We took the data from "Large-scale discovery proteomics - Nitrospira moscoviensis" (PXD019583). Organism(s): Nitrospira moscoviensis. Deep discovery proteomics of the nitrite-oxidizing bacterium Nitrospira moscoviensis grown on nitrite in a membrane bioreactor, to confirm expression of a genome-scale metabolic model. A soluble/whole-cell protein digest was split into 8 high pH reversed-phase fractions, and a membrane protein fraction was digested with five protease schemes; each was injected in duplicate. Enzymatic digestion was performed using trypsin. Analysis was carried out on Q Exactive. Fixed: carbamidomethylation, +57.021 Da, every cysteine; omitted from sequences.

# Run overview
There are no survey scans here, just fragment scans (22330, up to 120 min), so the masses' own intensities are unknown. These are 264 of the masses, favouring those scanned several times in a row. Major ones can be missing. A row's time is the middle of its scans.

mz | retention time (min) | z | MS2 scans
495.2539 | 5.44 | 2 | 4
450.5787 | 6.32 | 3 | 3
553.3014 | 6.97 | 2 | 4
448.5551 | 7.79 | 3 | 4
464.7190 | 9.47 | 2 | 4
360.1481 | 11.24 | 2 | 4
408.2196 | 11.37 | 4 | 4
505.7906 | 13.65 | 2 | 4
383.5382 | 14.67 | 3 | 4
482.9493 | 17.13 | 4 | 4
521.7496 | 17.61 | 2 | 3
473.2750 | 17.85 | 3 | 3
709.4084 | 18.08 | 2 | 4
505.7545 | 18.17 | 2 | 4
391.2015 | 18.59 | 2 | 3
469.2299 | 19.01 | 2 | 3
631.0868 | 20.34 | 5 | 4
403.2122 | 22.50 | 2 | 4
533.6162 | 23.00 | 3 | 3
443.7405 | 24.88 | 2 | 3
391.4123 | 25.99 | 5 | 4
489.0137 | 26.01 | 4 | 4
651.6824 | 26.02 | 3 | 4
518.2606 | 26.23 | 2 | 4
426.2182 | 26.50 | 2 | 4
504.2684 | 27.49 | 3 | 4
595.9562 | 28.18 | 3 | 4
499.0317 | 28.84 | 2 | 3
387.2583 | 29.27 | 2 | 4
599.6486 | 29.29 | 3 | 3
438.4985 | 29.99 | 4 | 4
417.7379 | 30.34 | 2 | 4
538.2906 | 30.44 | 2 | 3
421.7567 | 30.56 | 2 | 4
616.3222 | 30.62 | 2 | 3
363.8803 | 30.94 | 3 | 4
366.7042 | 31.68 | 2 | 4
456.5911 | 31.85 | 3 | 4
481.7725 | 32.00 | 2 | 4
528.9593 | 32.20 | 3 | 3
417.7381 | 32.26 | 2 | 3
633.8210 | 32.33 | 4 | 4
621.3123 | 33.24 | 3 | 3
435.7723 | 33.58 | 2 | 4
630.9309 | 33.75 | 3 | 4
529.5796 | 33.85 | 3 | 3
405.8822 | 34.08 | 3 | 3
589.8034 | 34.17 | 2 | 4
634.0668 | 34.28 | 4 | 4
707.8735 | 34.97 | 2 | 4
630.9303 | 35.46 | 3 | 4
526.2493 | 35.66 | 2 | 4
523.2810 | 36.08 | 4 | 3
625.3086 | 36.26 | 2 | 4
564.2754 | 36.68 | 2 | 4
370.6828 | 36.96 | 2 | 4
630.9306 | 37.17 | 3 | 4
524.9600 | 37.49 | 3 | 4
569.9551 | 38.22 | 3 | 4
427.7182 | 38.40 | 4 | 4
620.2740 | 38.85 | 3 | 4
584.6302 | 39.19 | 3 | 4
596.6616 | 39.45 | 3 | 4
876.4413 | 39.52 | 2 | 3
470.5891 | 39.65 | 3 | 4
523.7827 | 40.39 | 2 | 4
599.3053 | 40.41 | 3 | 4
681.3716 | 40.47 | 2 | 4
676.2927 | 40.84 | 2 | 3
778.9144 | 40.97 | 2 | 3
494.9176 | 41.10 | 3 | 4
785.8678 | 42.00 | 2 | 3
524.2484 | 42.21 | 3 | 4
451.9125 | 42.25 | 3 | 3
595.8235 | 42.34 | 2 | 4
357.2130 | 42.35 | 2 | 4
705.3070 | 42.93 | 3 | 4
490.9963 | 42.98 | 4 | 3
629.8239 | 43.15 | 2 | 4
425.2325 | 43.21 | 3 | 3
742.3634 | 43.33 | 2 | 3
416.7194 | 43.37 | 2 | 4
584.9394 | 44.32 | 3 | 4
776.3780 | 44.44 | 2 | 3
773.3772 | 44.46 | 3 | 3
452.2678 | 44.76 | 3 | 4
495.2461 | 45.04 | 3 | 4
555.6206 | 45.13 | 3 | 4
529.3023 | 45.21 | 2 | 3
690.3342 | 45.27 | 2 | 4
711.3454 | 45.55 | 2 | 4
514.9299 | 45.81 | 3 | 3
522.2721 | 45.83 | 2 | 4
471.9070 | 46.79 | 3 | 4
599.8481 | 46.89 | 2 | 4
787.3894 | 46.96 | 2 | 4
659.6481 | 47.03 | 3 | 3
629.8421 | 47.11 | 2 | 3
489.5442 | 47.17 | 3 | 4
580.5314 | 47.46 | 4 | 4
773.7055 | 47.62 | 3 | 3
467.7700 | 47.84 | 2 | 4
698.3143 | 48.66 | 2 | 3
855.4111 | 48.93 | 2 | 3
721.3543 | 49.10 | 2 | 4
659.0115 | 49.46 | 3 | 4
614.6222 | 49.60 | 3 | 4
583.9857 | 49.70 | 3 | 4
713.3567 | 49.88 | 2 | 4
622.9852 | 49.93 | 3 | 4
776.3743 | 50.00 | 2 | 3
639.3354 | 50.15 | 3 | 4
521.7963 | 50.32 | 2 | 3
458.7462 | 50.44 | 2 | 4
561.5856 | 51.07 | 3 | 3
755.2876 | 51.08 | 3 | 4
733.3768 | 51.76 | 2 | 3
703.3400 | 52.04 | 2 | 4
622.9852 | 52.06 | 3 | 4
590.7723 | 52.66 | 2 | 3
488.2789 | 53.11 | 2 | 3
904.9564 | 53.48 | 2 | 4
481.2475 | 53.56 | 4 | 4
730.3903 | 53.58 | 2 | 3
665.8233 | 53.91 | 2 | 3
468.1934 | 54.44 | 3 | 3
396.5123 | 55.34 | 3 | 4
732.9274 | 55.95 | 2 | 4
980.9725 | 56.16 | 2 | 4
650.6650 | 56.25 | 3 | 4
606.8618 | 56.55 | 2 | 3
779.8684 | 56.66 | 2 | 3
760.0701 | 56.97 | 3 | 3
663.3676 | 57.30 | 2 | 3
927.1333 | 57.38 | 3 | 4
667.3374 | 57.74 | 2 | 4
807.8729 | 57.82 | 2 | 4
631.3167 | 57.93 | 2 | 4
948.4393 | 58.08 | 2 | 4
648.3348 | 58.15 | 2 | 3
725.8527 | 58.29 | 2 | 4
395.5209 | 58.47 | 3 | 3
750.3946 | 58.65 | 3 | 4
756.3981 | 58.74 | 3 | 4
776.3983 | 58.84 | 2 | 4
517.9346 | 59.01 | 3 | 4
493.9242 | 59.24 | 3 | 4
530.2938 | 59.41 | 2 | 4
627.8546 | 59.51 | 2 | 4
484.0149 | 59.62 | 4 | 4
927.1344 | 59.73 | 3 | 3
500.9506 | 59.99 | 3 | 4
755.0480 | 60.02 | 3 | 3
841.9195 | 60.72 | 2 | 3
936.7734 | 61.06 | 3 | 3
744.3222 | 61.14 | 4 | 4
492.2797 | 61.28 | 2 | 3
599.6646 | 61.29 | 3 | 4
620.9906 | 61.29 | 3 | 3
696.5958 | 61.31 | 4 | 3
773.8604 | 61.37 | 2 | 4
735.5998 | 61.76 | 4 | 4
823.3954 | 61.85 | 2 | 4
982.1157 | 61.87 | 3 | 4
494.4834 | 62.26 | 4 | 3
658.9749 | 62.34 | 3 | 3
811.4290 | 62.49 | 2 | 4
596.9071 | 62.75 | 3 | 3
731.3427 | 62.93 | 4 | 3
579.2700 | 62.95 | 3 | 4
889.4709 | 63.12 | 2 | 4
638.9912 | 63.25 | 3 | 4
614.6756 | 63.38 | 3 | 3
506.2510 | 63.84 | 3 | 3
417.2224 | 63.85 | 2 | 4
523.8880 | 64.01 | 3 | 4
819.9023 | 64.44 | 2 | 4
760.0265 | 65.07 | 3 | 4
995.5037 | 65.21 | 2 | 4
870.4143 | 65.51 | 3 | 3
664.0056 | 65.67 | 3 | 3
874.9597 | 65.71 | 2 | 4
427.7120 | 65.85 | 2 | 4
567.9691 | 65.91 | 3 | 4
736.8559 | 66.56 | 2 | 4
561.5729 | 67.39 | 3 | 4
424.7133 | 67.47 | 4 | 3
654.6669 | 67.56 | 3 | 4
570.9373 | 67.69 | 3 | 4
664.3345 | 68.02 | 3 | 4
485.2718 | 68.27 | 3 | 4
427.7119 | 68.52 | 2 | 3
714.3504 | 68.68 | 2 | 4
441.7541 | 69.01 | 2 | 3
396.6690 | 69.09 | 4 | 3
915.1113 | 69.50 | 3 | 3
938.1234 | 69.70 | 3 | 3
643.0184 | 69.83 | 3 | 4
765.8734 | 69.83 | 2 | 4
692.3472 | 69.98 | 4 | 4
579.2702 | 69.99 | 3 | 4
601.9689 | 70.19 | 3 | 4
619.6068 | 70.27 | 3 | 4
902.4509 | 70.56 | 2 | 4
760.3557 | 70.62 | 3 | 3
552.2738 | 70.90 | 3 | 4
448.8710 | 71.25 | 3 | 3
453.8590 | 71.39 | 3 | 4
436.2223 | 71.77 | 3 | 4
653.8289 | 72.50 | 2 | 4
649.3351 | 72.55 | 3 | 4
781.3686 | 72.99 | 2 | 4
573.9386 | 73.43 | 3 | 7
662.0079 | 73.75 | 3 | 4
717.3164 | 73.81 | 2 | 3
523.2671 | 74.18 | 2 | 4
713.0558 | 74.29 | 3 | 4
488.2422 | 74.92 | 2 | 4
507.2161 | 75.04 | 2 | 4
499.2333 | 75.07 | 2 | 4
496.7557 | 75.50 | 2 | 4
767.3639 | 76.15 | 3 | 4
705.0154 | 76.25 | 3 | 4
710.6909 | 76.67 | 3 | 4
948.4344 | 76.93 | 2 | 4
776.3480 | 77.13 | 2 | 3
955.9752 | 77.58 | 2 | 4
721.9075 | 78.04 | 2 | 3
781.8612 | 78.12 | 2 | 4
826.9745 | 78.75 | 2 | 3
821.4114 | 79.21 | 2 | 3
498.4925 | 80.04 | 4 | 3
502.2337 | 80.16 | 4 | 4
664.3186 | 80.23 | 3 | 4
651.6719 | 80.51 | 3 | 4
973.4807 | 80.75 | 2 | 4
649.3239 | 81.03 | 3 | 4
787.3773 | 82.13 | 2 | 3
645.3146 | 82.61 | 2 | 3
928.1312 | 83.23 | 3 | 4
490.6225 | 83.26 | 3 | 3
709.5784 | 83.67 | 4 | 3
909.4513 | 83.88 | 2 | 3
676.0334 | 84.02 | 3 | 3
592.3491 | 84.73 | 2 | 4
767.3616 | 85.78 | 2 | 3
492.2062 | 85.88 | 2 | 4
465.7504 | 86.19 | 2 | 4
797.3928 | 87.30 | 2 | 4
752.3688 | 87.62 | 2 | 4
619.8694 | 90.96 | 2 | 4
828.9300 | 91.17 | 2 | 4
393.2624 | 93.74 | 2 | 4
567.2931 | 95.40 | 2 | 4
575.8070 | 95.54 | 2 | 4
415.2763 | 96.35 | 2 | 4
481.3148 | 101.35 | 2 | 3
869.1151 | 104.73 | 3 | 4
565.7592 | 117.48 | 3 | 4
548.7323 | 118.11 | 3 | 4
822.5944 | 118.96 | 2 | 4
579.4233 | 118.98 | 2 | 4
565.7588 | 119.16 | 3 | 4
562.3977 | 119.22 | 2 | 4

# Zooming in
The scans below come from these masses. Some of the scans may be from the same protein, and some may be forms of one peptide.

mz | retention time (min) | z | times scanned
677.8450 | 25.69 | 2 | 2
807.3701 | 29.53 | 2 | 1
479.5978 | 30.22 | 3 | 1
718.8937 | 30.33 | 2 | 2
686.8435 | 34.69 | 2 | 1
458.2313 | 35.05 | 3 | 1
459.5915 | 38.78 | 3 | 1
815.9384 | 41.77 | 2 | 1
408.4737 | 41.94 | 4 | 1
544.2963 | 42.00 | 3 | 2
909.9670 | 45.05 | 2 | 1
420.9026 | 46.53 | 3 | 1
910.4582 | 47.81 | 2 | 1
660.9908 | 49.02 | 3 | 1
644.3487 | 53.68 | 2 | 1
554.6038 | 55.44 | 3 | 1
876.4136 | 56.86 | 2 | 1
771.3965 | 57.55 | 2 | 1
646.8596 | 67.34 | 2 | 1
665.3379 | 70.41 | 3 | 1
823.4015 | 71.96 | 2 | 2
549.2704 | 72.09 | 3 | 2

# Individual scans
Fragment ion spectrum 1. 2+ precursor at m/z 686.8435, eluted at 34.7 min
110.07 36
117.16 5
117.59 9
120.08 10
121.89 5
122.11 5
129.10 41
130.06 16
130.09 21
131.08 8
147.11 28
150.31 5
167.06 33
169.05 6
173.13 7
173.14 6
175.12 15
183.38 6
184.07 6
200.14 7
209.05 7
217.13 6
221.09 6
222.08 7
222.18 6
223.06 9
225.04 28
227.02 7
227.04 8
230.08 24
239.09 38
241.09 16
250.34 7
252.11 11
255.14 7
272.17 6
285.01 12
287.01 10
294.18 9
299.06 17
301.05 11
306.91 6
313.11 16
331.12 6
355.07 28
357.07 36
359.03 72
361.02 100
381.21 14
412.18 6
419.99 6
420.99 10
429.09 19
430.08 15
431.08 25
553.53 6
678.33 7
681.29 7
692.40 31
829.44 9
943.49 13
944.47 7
Assignments:
147.11  y1+ +K
294.18  y2+ +F
381.21  y3+ +S
692.40  y6+ +PTL
943.49  y8+ +NH
230.08  b2+ +ND
331.12  b3+ +T
681.29  b6+ +VNH
129.10  y1-H2O+
130.09  y1-NH3+
313.11  b3-H2O+
412.18  b4-H2O+
678.33  parent-NH3++
110.07  imm(H)
120.08  imm(F)
Sequence: NDTVNHPTLSFK
Probability correct: 99%
Protein: Threonine synthase (thrC, A0A0K2GD70)

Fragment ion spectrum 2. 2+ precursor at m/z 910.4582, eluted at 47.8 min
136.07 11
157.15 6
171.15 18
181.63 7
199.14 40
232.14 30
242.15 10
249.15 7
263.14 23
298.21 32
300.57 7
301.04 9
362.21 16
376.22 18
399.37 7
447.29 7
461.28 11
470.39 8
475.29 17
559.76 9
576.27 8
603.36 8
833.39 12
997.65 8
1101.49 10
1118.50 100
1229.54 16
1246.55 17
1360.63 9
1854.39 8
Assignments:
232.14  y2+ +GR
576.27  y5+ +QTN[+0.9840]
1118.50  y11+
559.76  y11++
1246.55  y12+ +Q
199.14  b2+ +VV
298.21  b3+ +V
461.28  b4+ +Y
1229.54  y12-NH3+
171.15  a2+
242.15  LQ internal
263.14  VY internal
362.21  VVY internal
376.22  VYL internal
475.29  VVYL internal
136.07  imm(Y)
Sequence: VVVYLQPTSGAEQTN[+0.9840]GR
Probability correct: 90%
Protein: Metanogen output domain-containing protein (NITMOv2_2681, A0A0K2GDR8)

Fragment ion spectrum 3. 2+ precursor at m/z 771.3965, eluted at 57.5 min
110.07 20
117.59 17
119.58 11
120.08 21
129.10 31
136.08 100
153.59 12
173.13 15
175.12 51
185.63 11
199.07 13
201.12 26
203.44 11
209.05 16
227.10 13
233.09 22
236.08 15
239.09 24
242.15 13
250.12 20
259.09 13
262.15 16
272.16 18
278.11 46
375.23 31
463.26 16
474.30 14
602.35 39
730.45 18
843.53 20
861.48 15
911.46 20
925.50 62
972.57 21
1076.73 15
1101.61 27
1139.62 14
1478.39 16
Assignments:
175.12  y1+ +R
262.15  y2+ +S
375.23  y3+ +I
474.30  y4+ +V
602.35  y5+ +Q
730.45  y6+ +K
843.53  y7+ +I
972.57  y8+ +E
1101.61  y9+ +E
278.11  b2+ +YN
250.12  a2+
173.13  IS-CO internal
201.12  IS internal
136.08  imm(Y)
Sequence: YNYEEIKQVISR
Probability correct: 99%
Protein: Threonine synthase (thrC, A0A0K2GD70)

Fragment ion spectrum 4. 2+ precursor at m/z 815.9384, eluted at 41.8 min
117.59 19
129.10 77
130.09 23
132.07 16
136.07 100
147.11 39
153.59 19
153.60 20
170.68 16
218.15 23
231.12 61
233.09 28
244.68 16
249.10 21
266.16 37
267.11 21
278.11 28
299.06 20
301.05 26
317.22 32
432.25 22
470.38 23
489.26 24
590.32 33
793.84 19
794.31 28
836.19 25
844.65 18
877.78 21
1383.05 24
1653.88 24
Assignments:
147.11  y1+ +K
317.22  y3+ +GL
432.25  y4+ +N[+0.9840]
489.26  y5+ +G
590.32  y6+ +T
266.16  b2+ +KH
129.10  y1-H2O+
130.09  y1-NH3+
136.07  imm(Y)
Sequence: KHEVTVAYITGN[+0.9840]GLK
Probability correct: 90%
Protein: Threonine synthase (thrC, A0A0K2GD70)

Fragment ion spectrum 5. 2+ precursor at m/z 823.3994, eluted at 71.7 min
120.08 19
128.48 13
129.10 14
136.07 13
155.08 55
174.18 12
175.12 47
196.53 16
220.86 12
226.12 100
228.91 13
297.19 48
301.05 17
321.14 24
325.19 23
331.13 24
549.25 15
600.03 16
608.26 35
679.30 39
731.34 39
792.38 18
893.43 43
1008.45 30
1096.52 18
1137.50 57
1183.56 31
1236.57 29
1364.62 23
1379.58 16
Assignments:
175.12  y1+ +R
608.26  y5+
679.30  y6+ +A
792.38  y7+ +L
893.43  y8+ +T
1008.45  y9+ +D
1137.50  y10+ +E
1236.57  y11+ +V
1364.62  y13+ +GA
731.34  y14++ +P
155.08  PG internal
226.12  APG internal
325.19  PGAV internal
Sequence: IAPGAVEDTLAACMAR
Probability correct: 99%
Protein: Lipoprotein (NITMOv2_4012, A0A0K2GHH9)

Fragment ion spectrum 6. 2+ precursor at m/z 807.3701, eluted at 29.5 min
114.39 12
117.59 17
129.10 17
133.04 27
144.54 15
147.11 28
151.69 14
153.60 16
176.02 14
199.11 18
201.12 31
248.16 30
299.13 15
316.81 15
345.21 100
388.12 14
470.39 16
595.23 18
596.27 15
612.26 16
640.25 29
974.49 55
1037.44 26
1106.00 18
Assignments:
147.11  y1+ +K
248.16  y2+ +T
345.21  y3+ +P
974.49  y9+
640.25  b5+
1037.44  b9+
129.10  y1-H2O+
201.12  a2+
612.26  a5+
199.11  TP internal
299.13  PSN internal
133.04  imm(C(cam))
Sequence: DLCNHPSNVMTPTK
Probability correct: 90%
Protein: Probable cytosol aminopeptidase (pepA, A0A0K2G6Y2)

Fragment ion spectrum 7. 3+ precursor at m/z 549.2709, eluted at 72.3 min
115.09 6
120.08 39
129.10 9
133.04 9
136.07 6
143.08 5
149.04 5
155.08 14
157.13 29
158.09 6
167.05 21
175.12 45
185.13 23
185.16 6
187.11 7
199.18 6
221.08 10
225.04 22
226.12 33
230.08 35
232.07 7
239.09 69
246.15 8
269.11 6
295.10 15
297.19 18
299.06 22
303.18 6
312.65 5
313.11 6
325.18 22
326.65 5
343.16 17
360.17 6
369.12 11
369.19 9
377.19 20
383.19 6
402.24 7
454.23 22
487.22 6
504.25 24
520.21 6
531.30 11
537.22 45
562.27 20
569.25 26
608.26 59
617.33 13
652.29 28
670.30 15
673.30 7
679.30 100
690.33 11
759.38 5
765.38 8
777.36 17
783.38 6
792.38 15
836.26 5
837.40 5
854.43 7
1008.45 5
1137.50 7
The same neutral mass as scan 5, in a different charge state. Recurring here: scan 5's y1+, y5+, y6+, y7+, y9+ and y10+.
Assignments:
175.12  y1+ +R
246.15  y2+ +A
377.19  y3+ +M
537.22  y4+ +C
269.11  y4++
608.26  y5+ +A
679.30  y6+ +A
792.38  y7+ +L
1008.45  y9+ +DT
1137.50  y10+ +E
569.25  y10++
185.13  b2+ +IA
158.09  y1-NH3+
360.17  y3-NH3+
157.13  a2+
226.12  APG internal
325.18  PGAV internal
454.23  PGAVE internal
133.04  imm(C(cam))
Sequence: IAPGAVEDTLAACMAR
Probability correct: 99%
Protein: Lipoprotein (NITMOv2_4012, A0A0K2GHH9)

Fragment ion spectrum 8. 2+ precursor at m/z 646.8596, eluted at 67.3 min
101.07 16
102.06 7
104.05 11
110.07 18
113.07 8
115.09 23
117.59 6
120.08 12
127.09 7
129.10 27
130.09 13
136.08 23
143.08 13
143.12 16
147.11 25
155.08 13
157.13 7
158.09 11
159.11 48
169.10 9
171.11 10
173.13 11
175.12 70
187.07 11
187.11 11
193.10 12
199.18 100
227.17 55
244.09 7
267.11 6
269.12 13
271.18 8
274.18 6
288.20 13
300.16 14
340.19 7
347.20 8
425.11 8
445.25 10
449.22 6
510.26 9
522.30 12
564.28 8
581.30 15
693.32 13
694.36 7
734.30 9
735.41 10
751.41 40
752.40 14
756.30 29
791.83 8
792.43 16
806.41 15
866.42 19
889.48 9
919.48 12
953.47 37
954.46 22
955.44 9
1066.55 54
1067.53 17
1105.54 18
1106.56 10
Assignments:
175.12  y1+ +R
347.20  y3+ +AT
510.26  y4+ +Y
581.30  y5+ +A
751.41  y7+ +GL
866.42  y8+ +D
953.47  y9+ +S
1066.55  y10+ +L
227.17  b2+ +LI
158.09  y1-NH3+
564.28  y5-NH3+
199.18  a2+
143.12  GL-CO internal
171.11  GL internal
136.08  imm(Y)
Sequence: LILSDGLAYATR
Probability correct: 99%
Protein: Probable cytosol aminopeptidase (pepA, A0A0K2G6Y2)

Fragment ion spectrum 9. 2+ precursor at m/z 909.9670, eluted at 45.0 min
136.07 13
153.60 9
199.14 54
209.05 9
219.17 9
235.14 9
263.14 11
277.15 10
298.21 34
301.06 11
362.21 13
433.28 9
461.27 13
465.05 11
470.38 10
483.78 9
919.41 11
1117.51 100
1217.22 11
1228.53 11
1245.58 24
Relative to scan 2, the neutral mass is about 0.98 Da lighter. Recurring here: that scan's b2+, b3+ and b4+. Shifted by that mass: that scan's y11+ to 1117.51, y12+ to 1245.58.
Assignments:
919.41  y9+
1117.51  y11+ +PT
1245.58  y12+ +Q
199.14  b2+ +VV
298.21  b3+ +V
461.27  b4+ +Y
433.28  a4+
235.14  VY-CO internal
263.14  VY internal
277.15  YL internal
362.21  VVY internal
136.07  imm(Y)
Sequence: VVVYLQPTSGAEQTNGR
Probability correct: 90%
Protein: Metanogen output domain-containing protein (NITMOv2_2681, A0A0K2GDR8)

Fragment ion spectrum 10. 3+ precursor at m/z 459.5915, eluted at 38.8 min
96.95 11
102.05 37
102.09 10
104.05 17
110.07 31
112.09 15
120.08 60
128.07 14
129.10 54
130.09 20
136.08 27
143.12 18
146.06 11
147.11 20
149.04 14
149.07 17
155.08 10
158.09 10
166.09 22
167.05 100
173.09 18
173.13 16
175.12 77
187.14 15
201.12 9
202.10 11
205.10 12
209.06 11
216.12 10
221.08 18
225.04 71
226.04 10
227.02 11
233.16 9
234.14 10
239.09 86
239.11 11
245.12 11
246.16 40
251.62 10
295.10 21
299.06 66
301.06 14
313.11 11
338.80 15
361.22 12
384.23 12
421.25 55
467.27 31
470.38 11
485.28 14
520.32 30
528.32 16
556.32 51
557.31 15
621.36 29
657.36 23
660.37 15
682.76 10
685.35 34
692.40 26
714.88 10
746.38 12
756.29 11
Assignments:
175.12  y1+ +R
421.25  y3+ +FV
520.32  y4+ +V
621.36  y5+ +T
692.40  y6+ +A
384.23  b4+
485.28  b5+ +T
556.32  b6+ +A
685.35  b7+ +E
158.09  y1-NH3+
467.27  b5-H2O+
234.14  b5-H2O++
528.32  a6+
657.36  a7+
102.05  imm(E)
112.09  imm(R-NH3)
120.08  imm(F)
Sequence: RGVATAEATVFVR
Probability correct: 99%
Protein: Probable cytosol aminopeptidase (pepA, A0A0K2G6Y2)

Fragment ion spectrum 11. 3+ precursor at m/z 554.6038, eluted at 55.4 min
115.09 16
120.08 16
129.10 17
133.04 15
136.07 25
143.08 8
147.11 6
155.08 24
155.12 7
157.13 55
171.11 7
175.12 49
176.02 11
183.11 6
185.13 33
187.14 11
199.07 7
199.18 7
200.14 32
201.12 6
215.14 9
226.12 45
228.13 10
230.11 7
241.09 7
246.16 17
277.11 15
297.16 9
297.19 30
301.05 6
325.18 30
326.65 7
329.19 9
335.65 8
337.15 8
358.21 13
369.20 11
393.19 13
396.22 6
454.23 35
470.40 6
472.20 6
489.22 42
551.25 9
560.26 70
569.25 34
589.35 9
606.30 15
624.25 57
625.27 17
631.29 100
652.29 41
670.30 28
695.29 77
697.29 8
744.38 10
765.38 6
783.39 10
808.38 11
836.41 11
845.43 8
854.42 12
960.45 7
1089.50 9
Against scan 7, the neutral mass is about 16.00 Da heavier. Shared peaks include scan 7's b2+, y1+ and y2+. Moved by the same mass, divided by the ion's charge: that scan's y3+ to 393.19, y4++ to 277.11, y5+ to 624.25, y6+ to 695.29, y7+ to 808.38.
Assignments:
175.12  y1+ +R
246.16  y2+ +A
393.19  y3+ +M[+15.9949]
277.11  y4++ +C
624.25  y5+ +A
695.29  y6+ +A
808.38  y7+ +L
185.13  b2+ +IA
854.42  b9+
329.19  y3-CH4SO+
489.22  y4-CH4SO+
560.26  y5-CH4SO+
631.29  y6-CH4SO+
744.38  y7-CH4SO+
845.43  y8-CH4SO+
960.45  y9-CH4SO+
1089.50  y10-CH4SO+
836.41  b9-H2O+
157.13  a2+
226.12  APG internal
228.13  GAV internal
325.18  PGAV internal
454.23  PGAVE internal
569.25  PGAVED internal
133.04  imm(C(cam))
Sequence: IAPGAVEDTLAACM[+15.9949]AR
Probability correct: 99%
Protein: Lipoprotein (NITMOv2_4012, A0A0K2GHH9)

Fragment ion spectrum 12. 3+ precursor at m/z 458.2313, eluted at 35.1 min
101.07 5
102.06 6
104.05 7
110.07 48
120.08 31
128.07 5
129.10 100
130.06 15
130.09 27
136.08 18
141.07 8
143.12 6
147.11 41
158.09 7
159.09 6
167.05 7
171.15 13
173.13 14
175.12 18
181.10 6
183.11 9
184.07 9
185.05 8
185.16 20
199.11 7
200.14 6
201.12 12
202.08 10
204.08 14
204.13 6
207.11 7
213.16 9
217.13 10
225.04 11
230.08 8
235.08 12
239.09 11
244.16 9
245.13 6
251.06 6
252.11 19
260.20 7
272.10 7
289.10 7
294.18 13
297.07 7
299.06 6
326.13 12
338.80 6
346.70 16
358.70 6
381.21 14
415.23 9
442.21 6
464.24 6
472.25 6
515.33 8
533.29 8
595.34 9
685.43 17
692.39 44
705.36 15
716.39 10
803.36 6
Same neutral mass as scan 1, at another charge and at about the same time. Recurring here: that scan's b2+, y1+, y2+, y3+ and y6+.
Assignments:
147.11  y1+ +K
294.18  y2+ +F
381.21  y3+ +S
595.34  y5+ +TL
692.39  y6+ +P
346.70  y6++
415.23  y7++ +H
472.25  y8++ +N
230.08  b2+ +ND
129.10  y1-H2O+
130.09  y1-NH3+
202.08  a2+
110.07  imm(H)
120.08  imm(F)
Sequence: NDTVNHPTLSFK
Probability correct: 99%
Protein: Threonine synthase (thrC, A0A0K2GD70)

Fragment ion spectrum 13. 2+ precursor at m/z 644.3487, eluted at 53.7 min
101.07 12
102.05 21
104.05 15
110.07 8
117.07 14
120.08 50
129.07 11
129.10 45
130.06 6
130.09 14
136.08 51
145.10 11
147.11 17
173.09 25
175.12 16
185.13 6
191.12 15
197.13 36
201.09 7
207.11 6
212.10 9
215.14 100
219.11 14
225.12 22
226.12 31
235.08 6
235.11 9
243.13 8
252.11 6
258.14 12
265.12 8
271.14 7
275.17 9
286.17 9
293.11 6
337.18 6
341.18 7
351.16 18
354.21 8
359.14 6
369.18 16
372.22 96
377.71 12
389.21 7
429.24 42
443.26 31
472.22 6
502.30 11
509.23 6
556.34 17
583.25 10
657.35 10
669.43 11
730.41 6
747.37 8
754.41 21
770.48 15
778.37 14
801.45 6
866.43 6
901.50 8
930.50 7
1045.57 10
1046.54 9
Assignments:
147.11  y1+ +K
275.17  y2+ +Q
372.22  y3+ +P
443.26  y4+ +A
556.34  y5+ +L
669.43  y6+ +I
770.48  y7+ +T
1045.57  y10+ +GSM
243.13  b2+ +EI
129.10  y1-H2O+
130.09  y1-NH3+
258.14  y2-NH3+
354.21  y3-H2O+
225.12  b2-H2O+
369.18  b4-H2O+
102.05  a1+
215.14  a2+
101.07  imm(Q)
104.05  imm(M)
Sequence: EIGSMTILAPQK
Probability correct: 99%
Protein: Probable cytosol aminopeptidase (pepA, A0A0K2G6Y2)

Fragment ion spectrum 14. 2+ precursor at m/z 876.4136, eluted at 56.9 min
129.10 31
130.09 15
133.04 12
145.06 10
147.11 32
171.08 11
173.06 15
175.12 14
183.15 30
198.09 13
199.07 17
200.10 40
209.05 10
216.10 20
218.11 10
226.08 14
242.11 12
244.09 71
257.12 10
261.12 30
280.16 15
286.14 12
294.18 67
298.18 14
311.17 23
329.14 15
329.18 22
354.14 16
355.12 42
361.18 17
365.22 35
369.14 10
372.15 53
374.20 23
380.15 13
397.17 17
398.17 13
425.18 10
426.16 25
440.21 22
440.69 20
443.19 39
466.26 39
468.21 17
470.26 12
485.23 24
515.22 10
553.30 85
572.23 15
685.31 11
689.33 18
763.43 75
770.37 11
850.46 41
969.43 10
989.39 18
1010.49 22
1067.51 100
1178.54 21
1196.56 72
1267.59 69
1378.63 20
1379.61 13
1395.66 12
Assignments:
147.11  y1+ +K
294.18  y2+ +F
365.22  y3+ +A
466.26  y4+ +T
553.30  y5+ +S
763.43  y7+ +PI
850.46  y8+ +S
1010.49  y9+ +C
1067.51  y10+ +G
1196.56  y11+ +E
1267.59  y12+ +A
1395.66  y13+ +Q
286.14  b3+ +IN[+0.9840]G
485.23  b5+ +AQ
685.31  b7+ +AE
989.39  b10+ +GCS
129.10  y1-H2O+
130.09  y1-NH3+
1178.54  y11-H2O+
1378.63  y13-NH3+
689.33  y13-H2O++
468.21  b5-NH3+
145.06  N[+0.9840]G-CO internal
173.06  N[+0.9840]G internal
200.10  AQ internal
244.09  N[+0.9840]GA internal
257.12  GAQ internal
280.16  SPI-H2O internal
298.18  SPI internal
329.14  QAE internal
372.15  N[+0.9840]GAQ internal
133.04  imm(C(cam))
Sequence: IN[+0.9840]GAQAEGCSPISTAFK
Probability correct: 98%
Protein: Threonine synthase (thrC, A0A0K2GD70)

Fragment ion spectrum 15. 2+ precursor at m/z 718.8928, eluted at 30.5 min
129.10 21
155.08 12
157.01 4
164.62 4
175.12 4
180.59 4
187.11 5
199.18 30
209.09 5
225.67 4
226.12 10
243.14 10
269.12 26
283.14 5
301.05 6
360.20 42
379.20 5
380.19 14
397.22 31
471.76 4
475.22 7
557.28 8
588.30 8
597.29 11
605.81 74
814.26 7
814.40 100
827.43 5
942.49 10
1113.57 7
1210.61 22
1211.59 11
Assignments:
175.12  y1+ +R
360.20  y4+ +GAG
475.22  y5+ +D
588.30  y6+ +L
814.40  y8+ +PE
942.49  y9+ +K
471.76  y9++
1113.57  y11+ +GN
557.28  y11++
1210.61  y12+ +P
605.81  y12++
597.29  y12-NH3++
199.18  a2+
155.08  PG internal
243.14  NK internal
269.12  PGN internal
397.22  PGNK internal
Sequence: ILPGNKPELDGAGR
Probability correct: 99%
Protein: Uncharacterized protein (NITMOv2_0303, A0A0K2G6Z0)

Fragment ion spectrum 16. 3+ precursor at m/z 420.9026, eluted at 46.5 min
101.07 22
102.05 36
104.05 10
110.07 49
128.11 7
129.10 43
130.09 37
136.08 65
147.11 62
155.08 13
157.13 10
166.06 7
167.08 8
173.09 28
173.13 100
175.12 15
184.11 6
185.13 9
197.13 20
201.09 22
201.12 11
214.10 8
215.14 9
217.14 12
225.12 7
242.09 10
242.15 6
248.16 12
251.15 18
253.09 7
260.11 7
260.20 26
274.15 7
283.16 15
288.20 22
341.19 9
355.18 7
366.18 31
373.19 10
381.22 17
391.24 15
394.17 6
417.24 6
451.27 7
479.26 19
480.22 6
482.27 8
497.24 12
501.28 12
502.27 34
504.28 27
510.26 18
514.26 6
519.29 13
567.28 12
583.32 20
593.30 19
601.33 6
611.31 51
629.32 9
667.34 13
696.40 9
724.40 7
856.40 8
Assignments:
147.11  y1+ +K
260.20  y2+ +L
391.24  y3+ +M
519.29  y4+ +Q
629.32  b5+
129.10  y1-H2O+
130.09  y1-NH3+
501.28  y4-H2O+
502.27  y4-NH3+
225.12  b2-H2O+
381.22  b3-H2O+
510.26  b4-H2O+
611.31  b5-H2O+
724.40  b6-H2O+
102.05  a1+
215.14  a2+
601.33  a5+
373.19  LQM internal
101.07  imm(Q)
104.05  imm(M)
Sequence: ELRETLQMLK
Probability correct: 99%
Protein: Lipoprotein (NITMOv2_4118, A0A0K2GHS3)

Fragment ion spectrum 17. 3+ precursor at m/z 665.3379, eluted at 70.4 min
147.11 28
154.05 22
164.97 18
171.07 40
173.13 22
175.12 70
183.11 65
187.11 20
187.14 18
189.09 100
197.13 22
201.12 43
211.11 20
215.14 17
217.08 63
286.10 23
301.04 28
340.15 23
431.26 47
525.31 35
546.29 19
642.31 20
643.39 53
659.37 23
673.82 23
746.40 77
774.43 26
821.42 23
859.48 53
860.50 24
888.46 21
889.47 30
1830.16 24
Assignments:
147.11  y1+ +K
431.26  y5+
546.29  y6+ +D
659.37  y7+ +L
746.40  y8+ +S
859.48  y9+ +L
889.47  y17++
217.08  b2+ +SE
286.10  b3-H2O+
189.09  a2+
173.13  LS-CO internal
183.11  LS-H2O internal
201.12  LS internal
Sequence: SESDAEKFQILSLDGGGIK
Probability correct: 90%
Protein: Putative Patatin-like phospholipase (NITMOv2_3043, A0A0K2GER8)

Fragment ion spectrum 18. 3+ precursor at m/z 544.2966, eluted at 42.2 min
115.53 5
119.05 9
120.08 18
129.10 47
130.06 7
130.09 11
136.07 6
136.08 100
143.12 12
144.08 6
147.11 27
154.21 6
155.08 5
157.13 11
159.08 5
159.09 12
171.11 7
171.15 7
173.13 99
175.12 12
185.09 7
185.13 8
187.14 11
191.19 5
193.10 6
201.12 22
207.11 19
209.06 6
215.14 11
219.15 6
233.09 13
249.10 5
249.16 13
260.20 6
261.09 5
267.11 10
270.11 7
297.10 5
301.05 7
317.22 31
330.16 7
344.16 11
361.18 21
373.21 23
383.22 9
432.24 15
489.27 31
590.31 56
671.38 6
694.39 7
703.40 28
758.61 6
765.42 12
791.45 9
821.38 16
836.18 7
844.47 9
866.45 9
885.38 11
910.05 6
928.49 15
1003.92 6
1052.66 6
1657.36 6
Same neutral mass as scan 4, in a different charge state and at about the same time. The peaks in common include that scan's y1+, y3+, y4+, y5+ and y6+.
Assignments:
147.11  y1+ +K
260.20  y2+ +L
317.22  y3+ +G
432.24  y4+ +N[+0.9840]
489.27  y5+ +G
590.31  y6+ +T
703.40  y7+ +I
866.45  y8+ +Y
694.39  b6+
765.42  b7+ +A
383.22  b7++
928.49  b8+ +Y
129.10  y1-H2O+
130.09  y1-NH3+
136.08  imm(Y)
Sequence: KHEVTVAYITGN[+0.9840]GLK
Probability correct: 99%
Protein: Threonine synthase (thrC, A0A0K2GD70)

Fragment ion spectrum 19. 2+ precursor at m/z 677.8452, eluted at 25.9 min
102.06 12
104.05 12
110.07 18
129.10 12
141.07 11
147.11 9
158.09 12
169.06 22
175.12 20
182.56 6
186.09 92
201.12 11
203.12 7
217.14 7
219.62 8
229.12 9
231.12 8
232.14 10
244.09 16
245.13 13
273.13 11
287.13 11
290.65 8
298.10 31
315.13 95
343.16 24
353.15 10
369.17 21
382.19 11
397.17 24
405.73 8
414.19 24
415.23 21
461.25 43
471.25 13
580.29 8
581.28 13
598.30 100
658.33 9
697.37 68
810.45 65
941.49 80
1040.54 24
Assignments:
175.12  y1+ +R
232.14  y2+ +G
461.25  y4+ +TQ
598.30  y5+ +H
697.37  y6+ +V
810.45  y7+ +L
405.73  y7++
941.49  y8+ +M
471.25  y8++
186.09  b2+ +AN
315.13  b3+ +E
414.19  b4+ +V
580.29  y5-H2O+
581.28  y5-NH3+
169.06  b2-NH3+
298.10  b3-NH3+
397.17  b4-NH3+
158.09  a2+
287.13  a3+
201.12  EV-CO internal
203.12  VM-CO internal
217.14  ML-CO internal
229.12  EV internal
231.12  VM internal
244.09  NE internal
245.13  ML internal
343.16  NEV internal
102.06  imm(E)
104.05  imm(M)
110.07  imm(H)
Sequence: ANEVMLVHTQGR
Probability correct: 99%
Protein: Probable cytosol aminopeptidase (pepA, A0A0K2G6Y2)

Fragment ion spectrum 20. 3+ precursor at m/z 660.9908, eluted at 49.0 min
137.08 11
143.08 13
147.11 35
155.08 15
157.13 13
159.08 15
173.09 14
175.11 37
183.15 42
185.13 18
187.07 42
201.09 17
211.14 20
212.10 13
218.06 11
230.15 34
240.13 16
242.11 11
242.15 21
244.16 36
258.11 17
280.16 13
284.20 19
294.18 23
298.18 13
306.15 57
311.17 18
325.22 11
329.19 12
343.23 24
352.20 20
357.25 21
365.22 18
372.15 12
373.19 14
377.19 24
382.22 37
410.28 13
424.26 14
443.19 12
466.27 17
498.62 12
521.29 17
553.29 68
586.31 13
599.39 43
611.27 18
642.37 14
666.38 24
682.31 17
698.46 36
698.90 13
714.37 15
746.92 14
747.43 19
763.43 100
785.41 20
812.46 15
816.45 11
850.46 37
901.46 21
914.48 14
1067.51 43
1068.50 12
Against scan 14, the neutral mass is about 229.14 Da heavier. Recurring here: that scan's y1+, y2+, y3+, y4+, y5+, y7+, y8+ and y10+. Moved by the same mass: scan 14's b5+ to 714.37 (b7+ here).
Assignments:
147.11  y1+ +K
294.18  y2+ +F
365.22  y3+ +A
466.27  y4+ +T
553.29  y5+ +S
666.38  y6+ +I
763.43  y7+ +P
382.22  y7++
850.46  y8+ +S
1067.51  y10+ +GC
230.15  b2+ +TK
343.23  b3+ +I
586.31  b6+ +N[+0.9840]GA
714.37  b7+ +Q
785.41  b8+ +A
325.22  b3-H2O+
258.11  AEG internal
280.16  SPI-H2O internal
298.18  SPI internal
372.15  N[+0.9840]GAQ internal
Sequence: TKIN[+0.9840]GAQAEGCSPISTAFK
Probability correct: 95%
Protein: Threonine synthase (thrC, A0A0K2GD70)

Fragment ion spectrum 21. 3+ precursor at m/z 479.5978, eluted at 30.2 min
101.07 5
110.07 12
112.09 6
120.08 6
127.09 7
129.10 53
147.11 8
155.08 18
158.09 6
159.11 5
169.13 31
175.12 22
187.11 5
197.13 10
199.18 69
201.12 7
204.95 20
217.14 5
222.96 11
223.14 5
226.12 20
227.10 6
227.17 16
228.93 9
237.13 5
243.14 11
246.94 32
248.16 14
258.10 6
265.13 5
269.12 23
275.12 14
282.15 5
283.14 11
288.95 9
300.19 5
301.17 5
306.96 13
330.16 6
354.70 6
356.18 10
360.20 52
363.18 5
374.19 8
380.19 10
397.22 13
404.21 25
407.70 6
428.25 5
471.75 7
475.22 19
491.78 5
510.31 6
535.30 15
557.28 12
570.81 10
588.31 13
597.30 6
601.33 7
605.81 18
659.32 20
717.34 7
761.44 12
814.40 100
The same neutral mass as scan 15, at another charge and at about the same time. Recurring here: that scan's y1+, y4+, y5+, y6+, y8+, y9++, y11++ and y12++.
Assignments:
175.12  y1+ +R
360.20  y4+ +GAG
475.22  y5+ +D
588.31  y6+ +L
717.34  y7+ +E
814.40  y8+ +P
407.70  y8++
471.75  y9++ +K
557.28  y11++ +GN
605.81  y12++ +P
404.21  y12+++
227.17  b2+ +IL
158.09  y1-NH3+
597.30  y12-NH3++
199.18  a2+
269.12  PGN internal
397.22  PGNK internal
112.09  imm(R-NH3)
Sequence: ILPGNKPELDGAGR
Probability correct: 99%
Protein: Uncharacterized protein (NITMOv2_0303, A0A0K2G6Z0)

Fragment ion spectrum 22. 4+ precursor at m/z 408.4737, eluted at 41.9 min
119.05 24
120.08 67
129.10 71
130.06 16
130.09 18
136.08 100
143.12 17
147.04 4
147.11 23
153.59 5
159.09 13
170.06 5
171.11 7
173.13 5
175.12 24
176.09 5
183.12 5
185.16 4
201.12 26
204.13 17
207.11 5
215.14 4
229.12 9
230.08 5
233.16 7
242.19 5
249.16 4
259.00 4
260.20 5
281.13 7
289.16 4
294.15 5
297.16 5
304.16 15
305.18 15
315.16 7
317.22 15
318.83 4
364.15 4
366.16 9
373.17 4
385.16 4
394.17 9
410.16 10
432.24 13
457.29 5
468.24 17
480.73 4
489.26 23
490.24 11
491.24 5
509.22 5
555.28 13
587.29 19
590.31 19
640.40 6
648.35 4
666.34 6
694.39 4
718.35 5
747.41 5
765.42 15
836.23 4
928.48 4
Same neutral mass as scan 18, at another charge and at about the same time. Recurring here: scan 18's b7+, b8+, y1+, y2+, y3+, y4+, y5+ and y6+.
Assignments:
147.11  y1+ +K
260.20  y2+ +L
317.22  y3+ +G
432.24  y4+ +N[+0.9840]
489.26  y5+ +G
590.31  y6+ +T
694.39  b6+
765.42  b7+ +A
928.48  b8+ +Y
129.10  y1-H2O+
130.09  y1-NH3+
242.19  y2-H2O+
289.16  b5-H2O++
747.41  b7-H2O+
230.08  GN[+0.9840]G internal
136.08  imm(Y)
Sequence: KHEVTVAYITGN[+0.9840]GLK
Probability correct: 99%
Protein: Threonine synthase (thrC, A0A0K2GD70)

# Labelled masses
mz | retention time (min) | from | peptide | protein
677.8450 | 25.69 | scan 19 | ANEVMLVHTQGR | pepA
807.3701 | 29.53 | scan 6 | DLCNHPSNVMTPTK | pepA
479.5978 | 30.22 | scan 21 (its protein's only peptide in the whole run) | ILPGNKPELDGAGR | Uncharacterized protein (A0A0K2G6Z0) (rests on one peptide)
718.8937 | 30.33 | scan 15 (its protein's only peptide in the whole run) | ILPGNKPELDGAGR | Uncharacterized protein (A0A0K2G6Z0) (rests on one peptide)
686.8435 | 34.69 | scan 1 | NDTVNHPTLSFK | thrC
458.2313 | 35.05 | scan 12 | NDTVNHPTLSFK | thrC
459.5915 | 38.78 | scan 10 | RGVATAEATVFVR | pepA
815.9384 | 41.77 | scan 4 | KHEVTVAYITGN[+0.9840]GLK | thrC
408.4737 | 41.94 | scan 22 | KHEVTVAYITGN[+0.9840]GLK | thrC
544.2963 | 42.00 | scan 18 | KHEVTVAYITGN[+0.9840]GLK | thrC
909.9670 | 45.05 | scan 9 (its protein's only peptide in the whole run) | VVVYLQPTSGAEQTNGR | Metanogen output domain-containing protein (A0A0K2GDR8) (rests on one peptide)
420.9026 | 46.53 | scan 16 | ELRETLQMLK | Lipoprotein (A0A0K2GHS3)
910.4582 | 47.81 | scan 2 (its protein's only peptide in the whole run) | VVVYLQPTSGAEQTN[+0.9840]GR | Metanogen output domain-containing protein (A0A0K2GDR8) (rests on one peptide)
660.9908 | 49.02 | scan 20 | TKIN[+0.9840]GAQAEGCSPISTAFK | thrC
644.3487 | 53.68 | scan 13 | EIGSMTILAPQK | pepA
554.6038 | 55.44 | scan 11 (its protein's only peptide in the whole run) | IAPGAVEDTLAACM[+15.9949]AR | Lipoprotein (A0A0K2GHH9) (rests on one peptide)
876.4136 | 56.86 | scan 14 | IN[+0.9840]GAQAEGCSPISTAFK | thrC
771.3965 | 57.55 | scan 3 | YNYEEIKQVISR | thrC
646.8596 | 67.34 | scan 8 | LILSDGLAYATR | pepA
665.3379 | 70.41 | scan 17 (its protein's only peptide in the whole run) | SESDAEKFQILSLDGGGIK | Putative Patatin-like phospholipase (A0A0K2GER8) (rests on one peptide)
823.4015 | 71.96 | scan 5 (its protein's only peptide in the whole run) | IAPGAVEDTLAACMAR | Lipoprotein (A0A0K2GHH9) (rests on one peptide)
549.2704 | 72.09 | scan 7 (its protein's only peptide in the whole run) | IAPGAVEDTLAACMAR | Lipoprotein (A0A0K2GHH9) (rests on one peptide)

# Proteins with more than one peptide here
- Scans 1, 3, 4, 12, 14, 18, 20 and 22: 5 peptides of Threonine synthase (thrC, A0A0K2GD70). These scans cover residues 35-46, 99-110, 263-281 and 366-380 of its 416 residues.
- Scans 6, 8, 10, 13 and 19: 5 peptides of Probable cytosol aminopeptidase (pepA, A0A0K2G6Y2). These scans cover residues 60-71, 155-166, 178-204 and 357-368 of its 502 residues.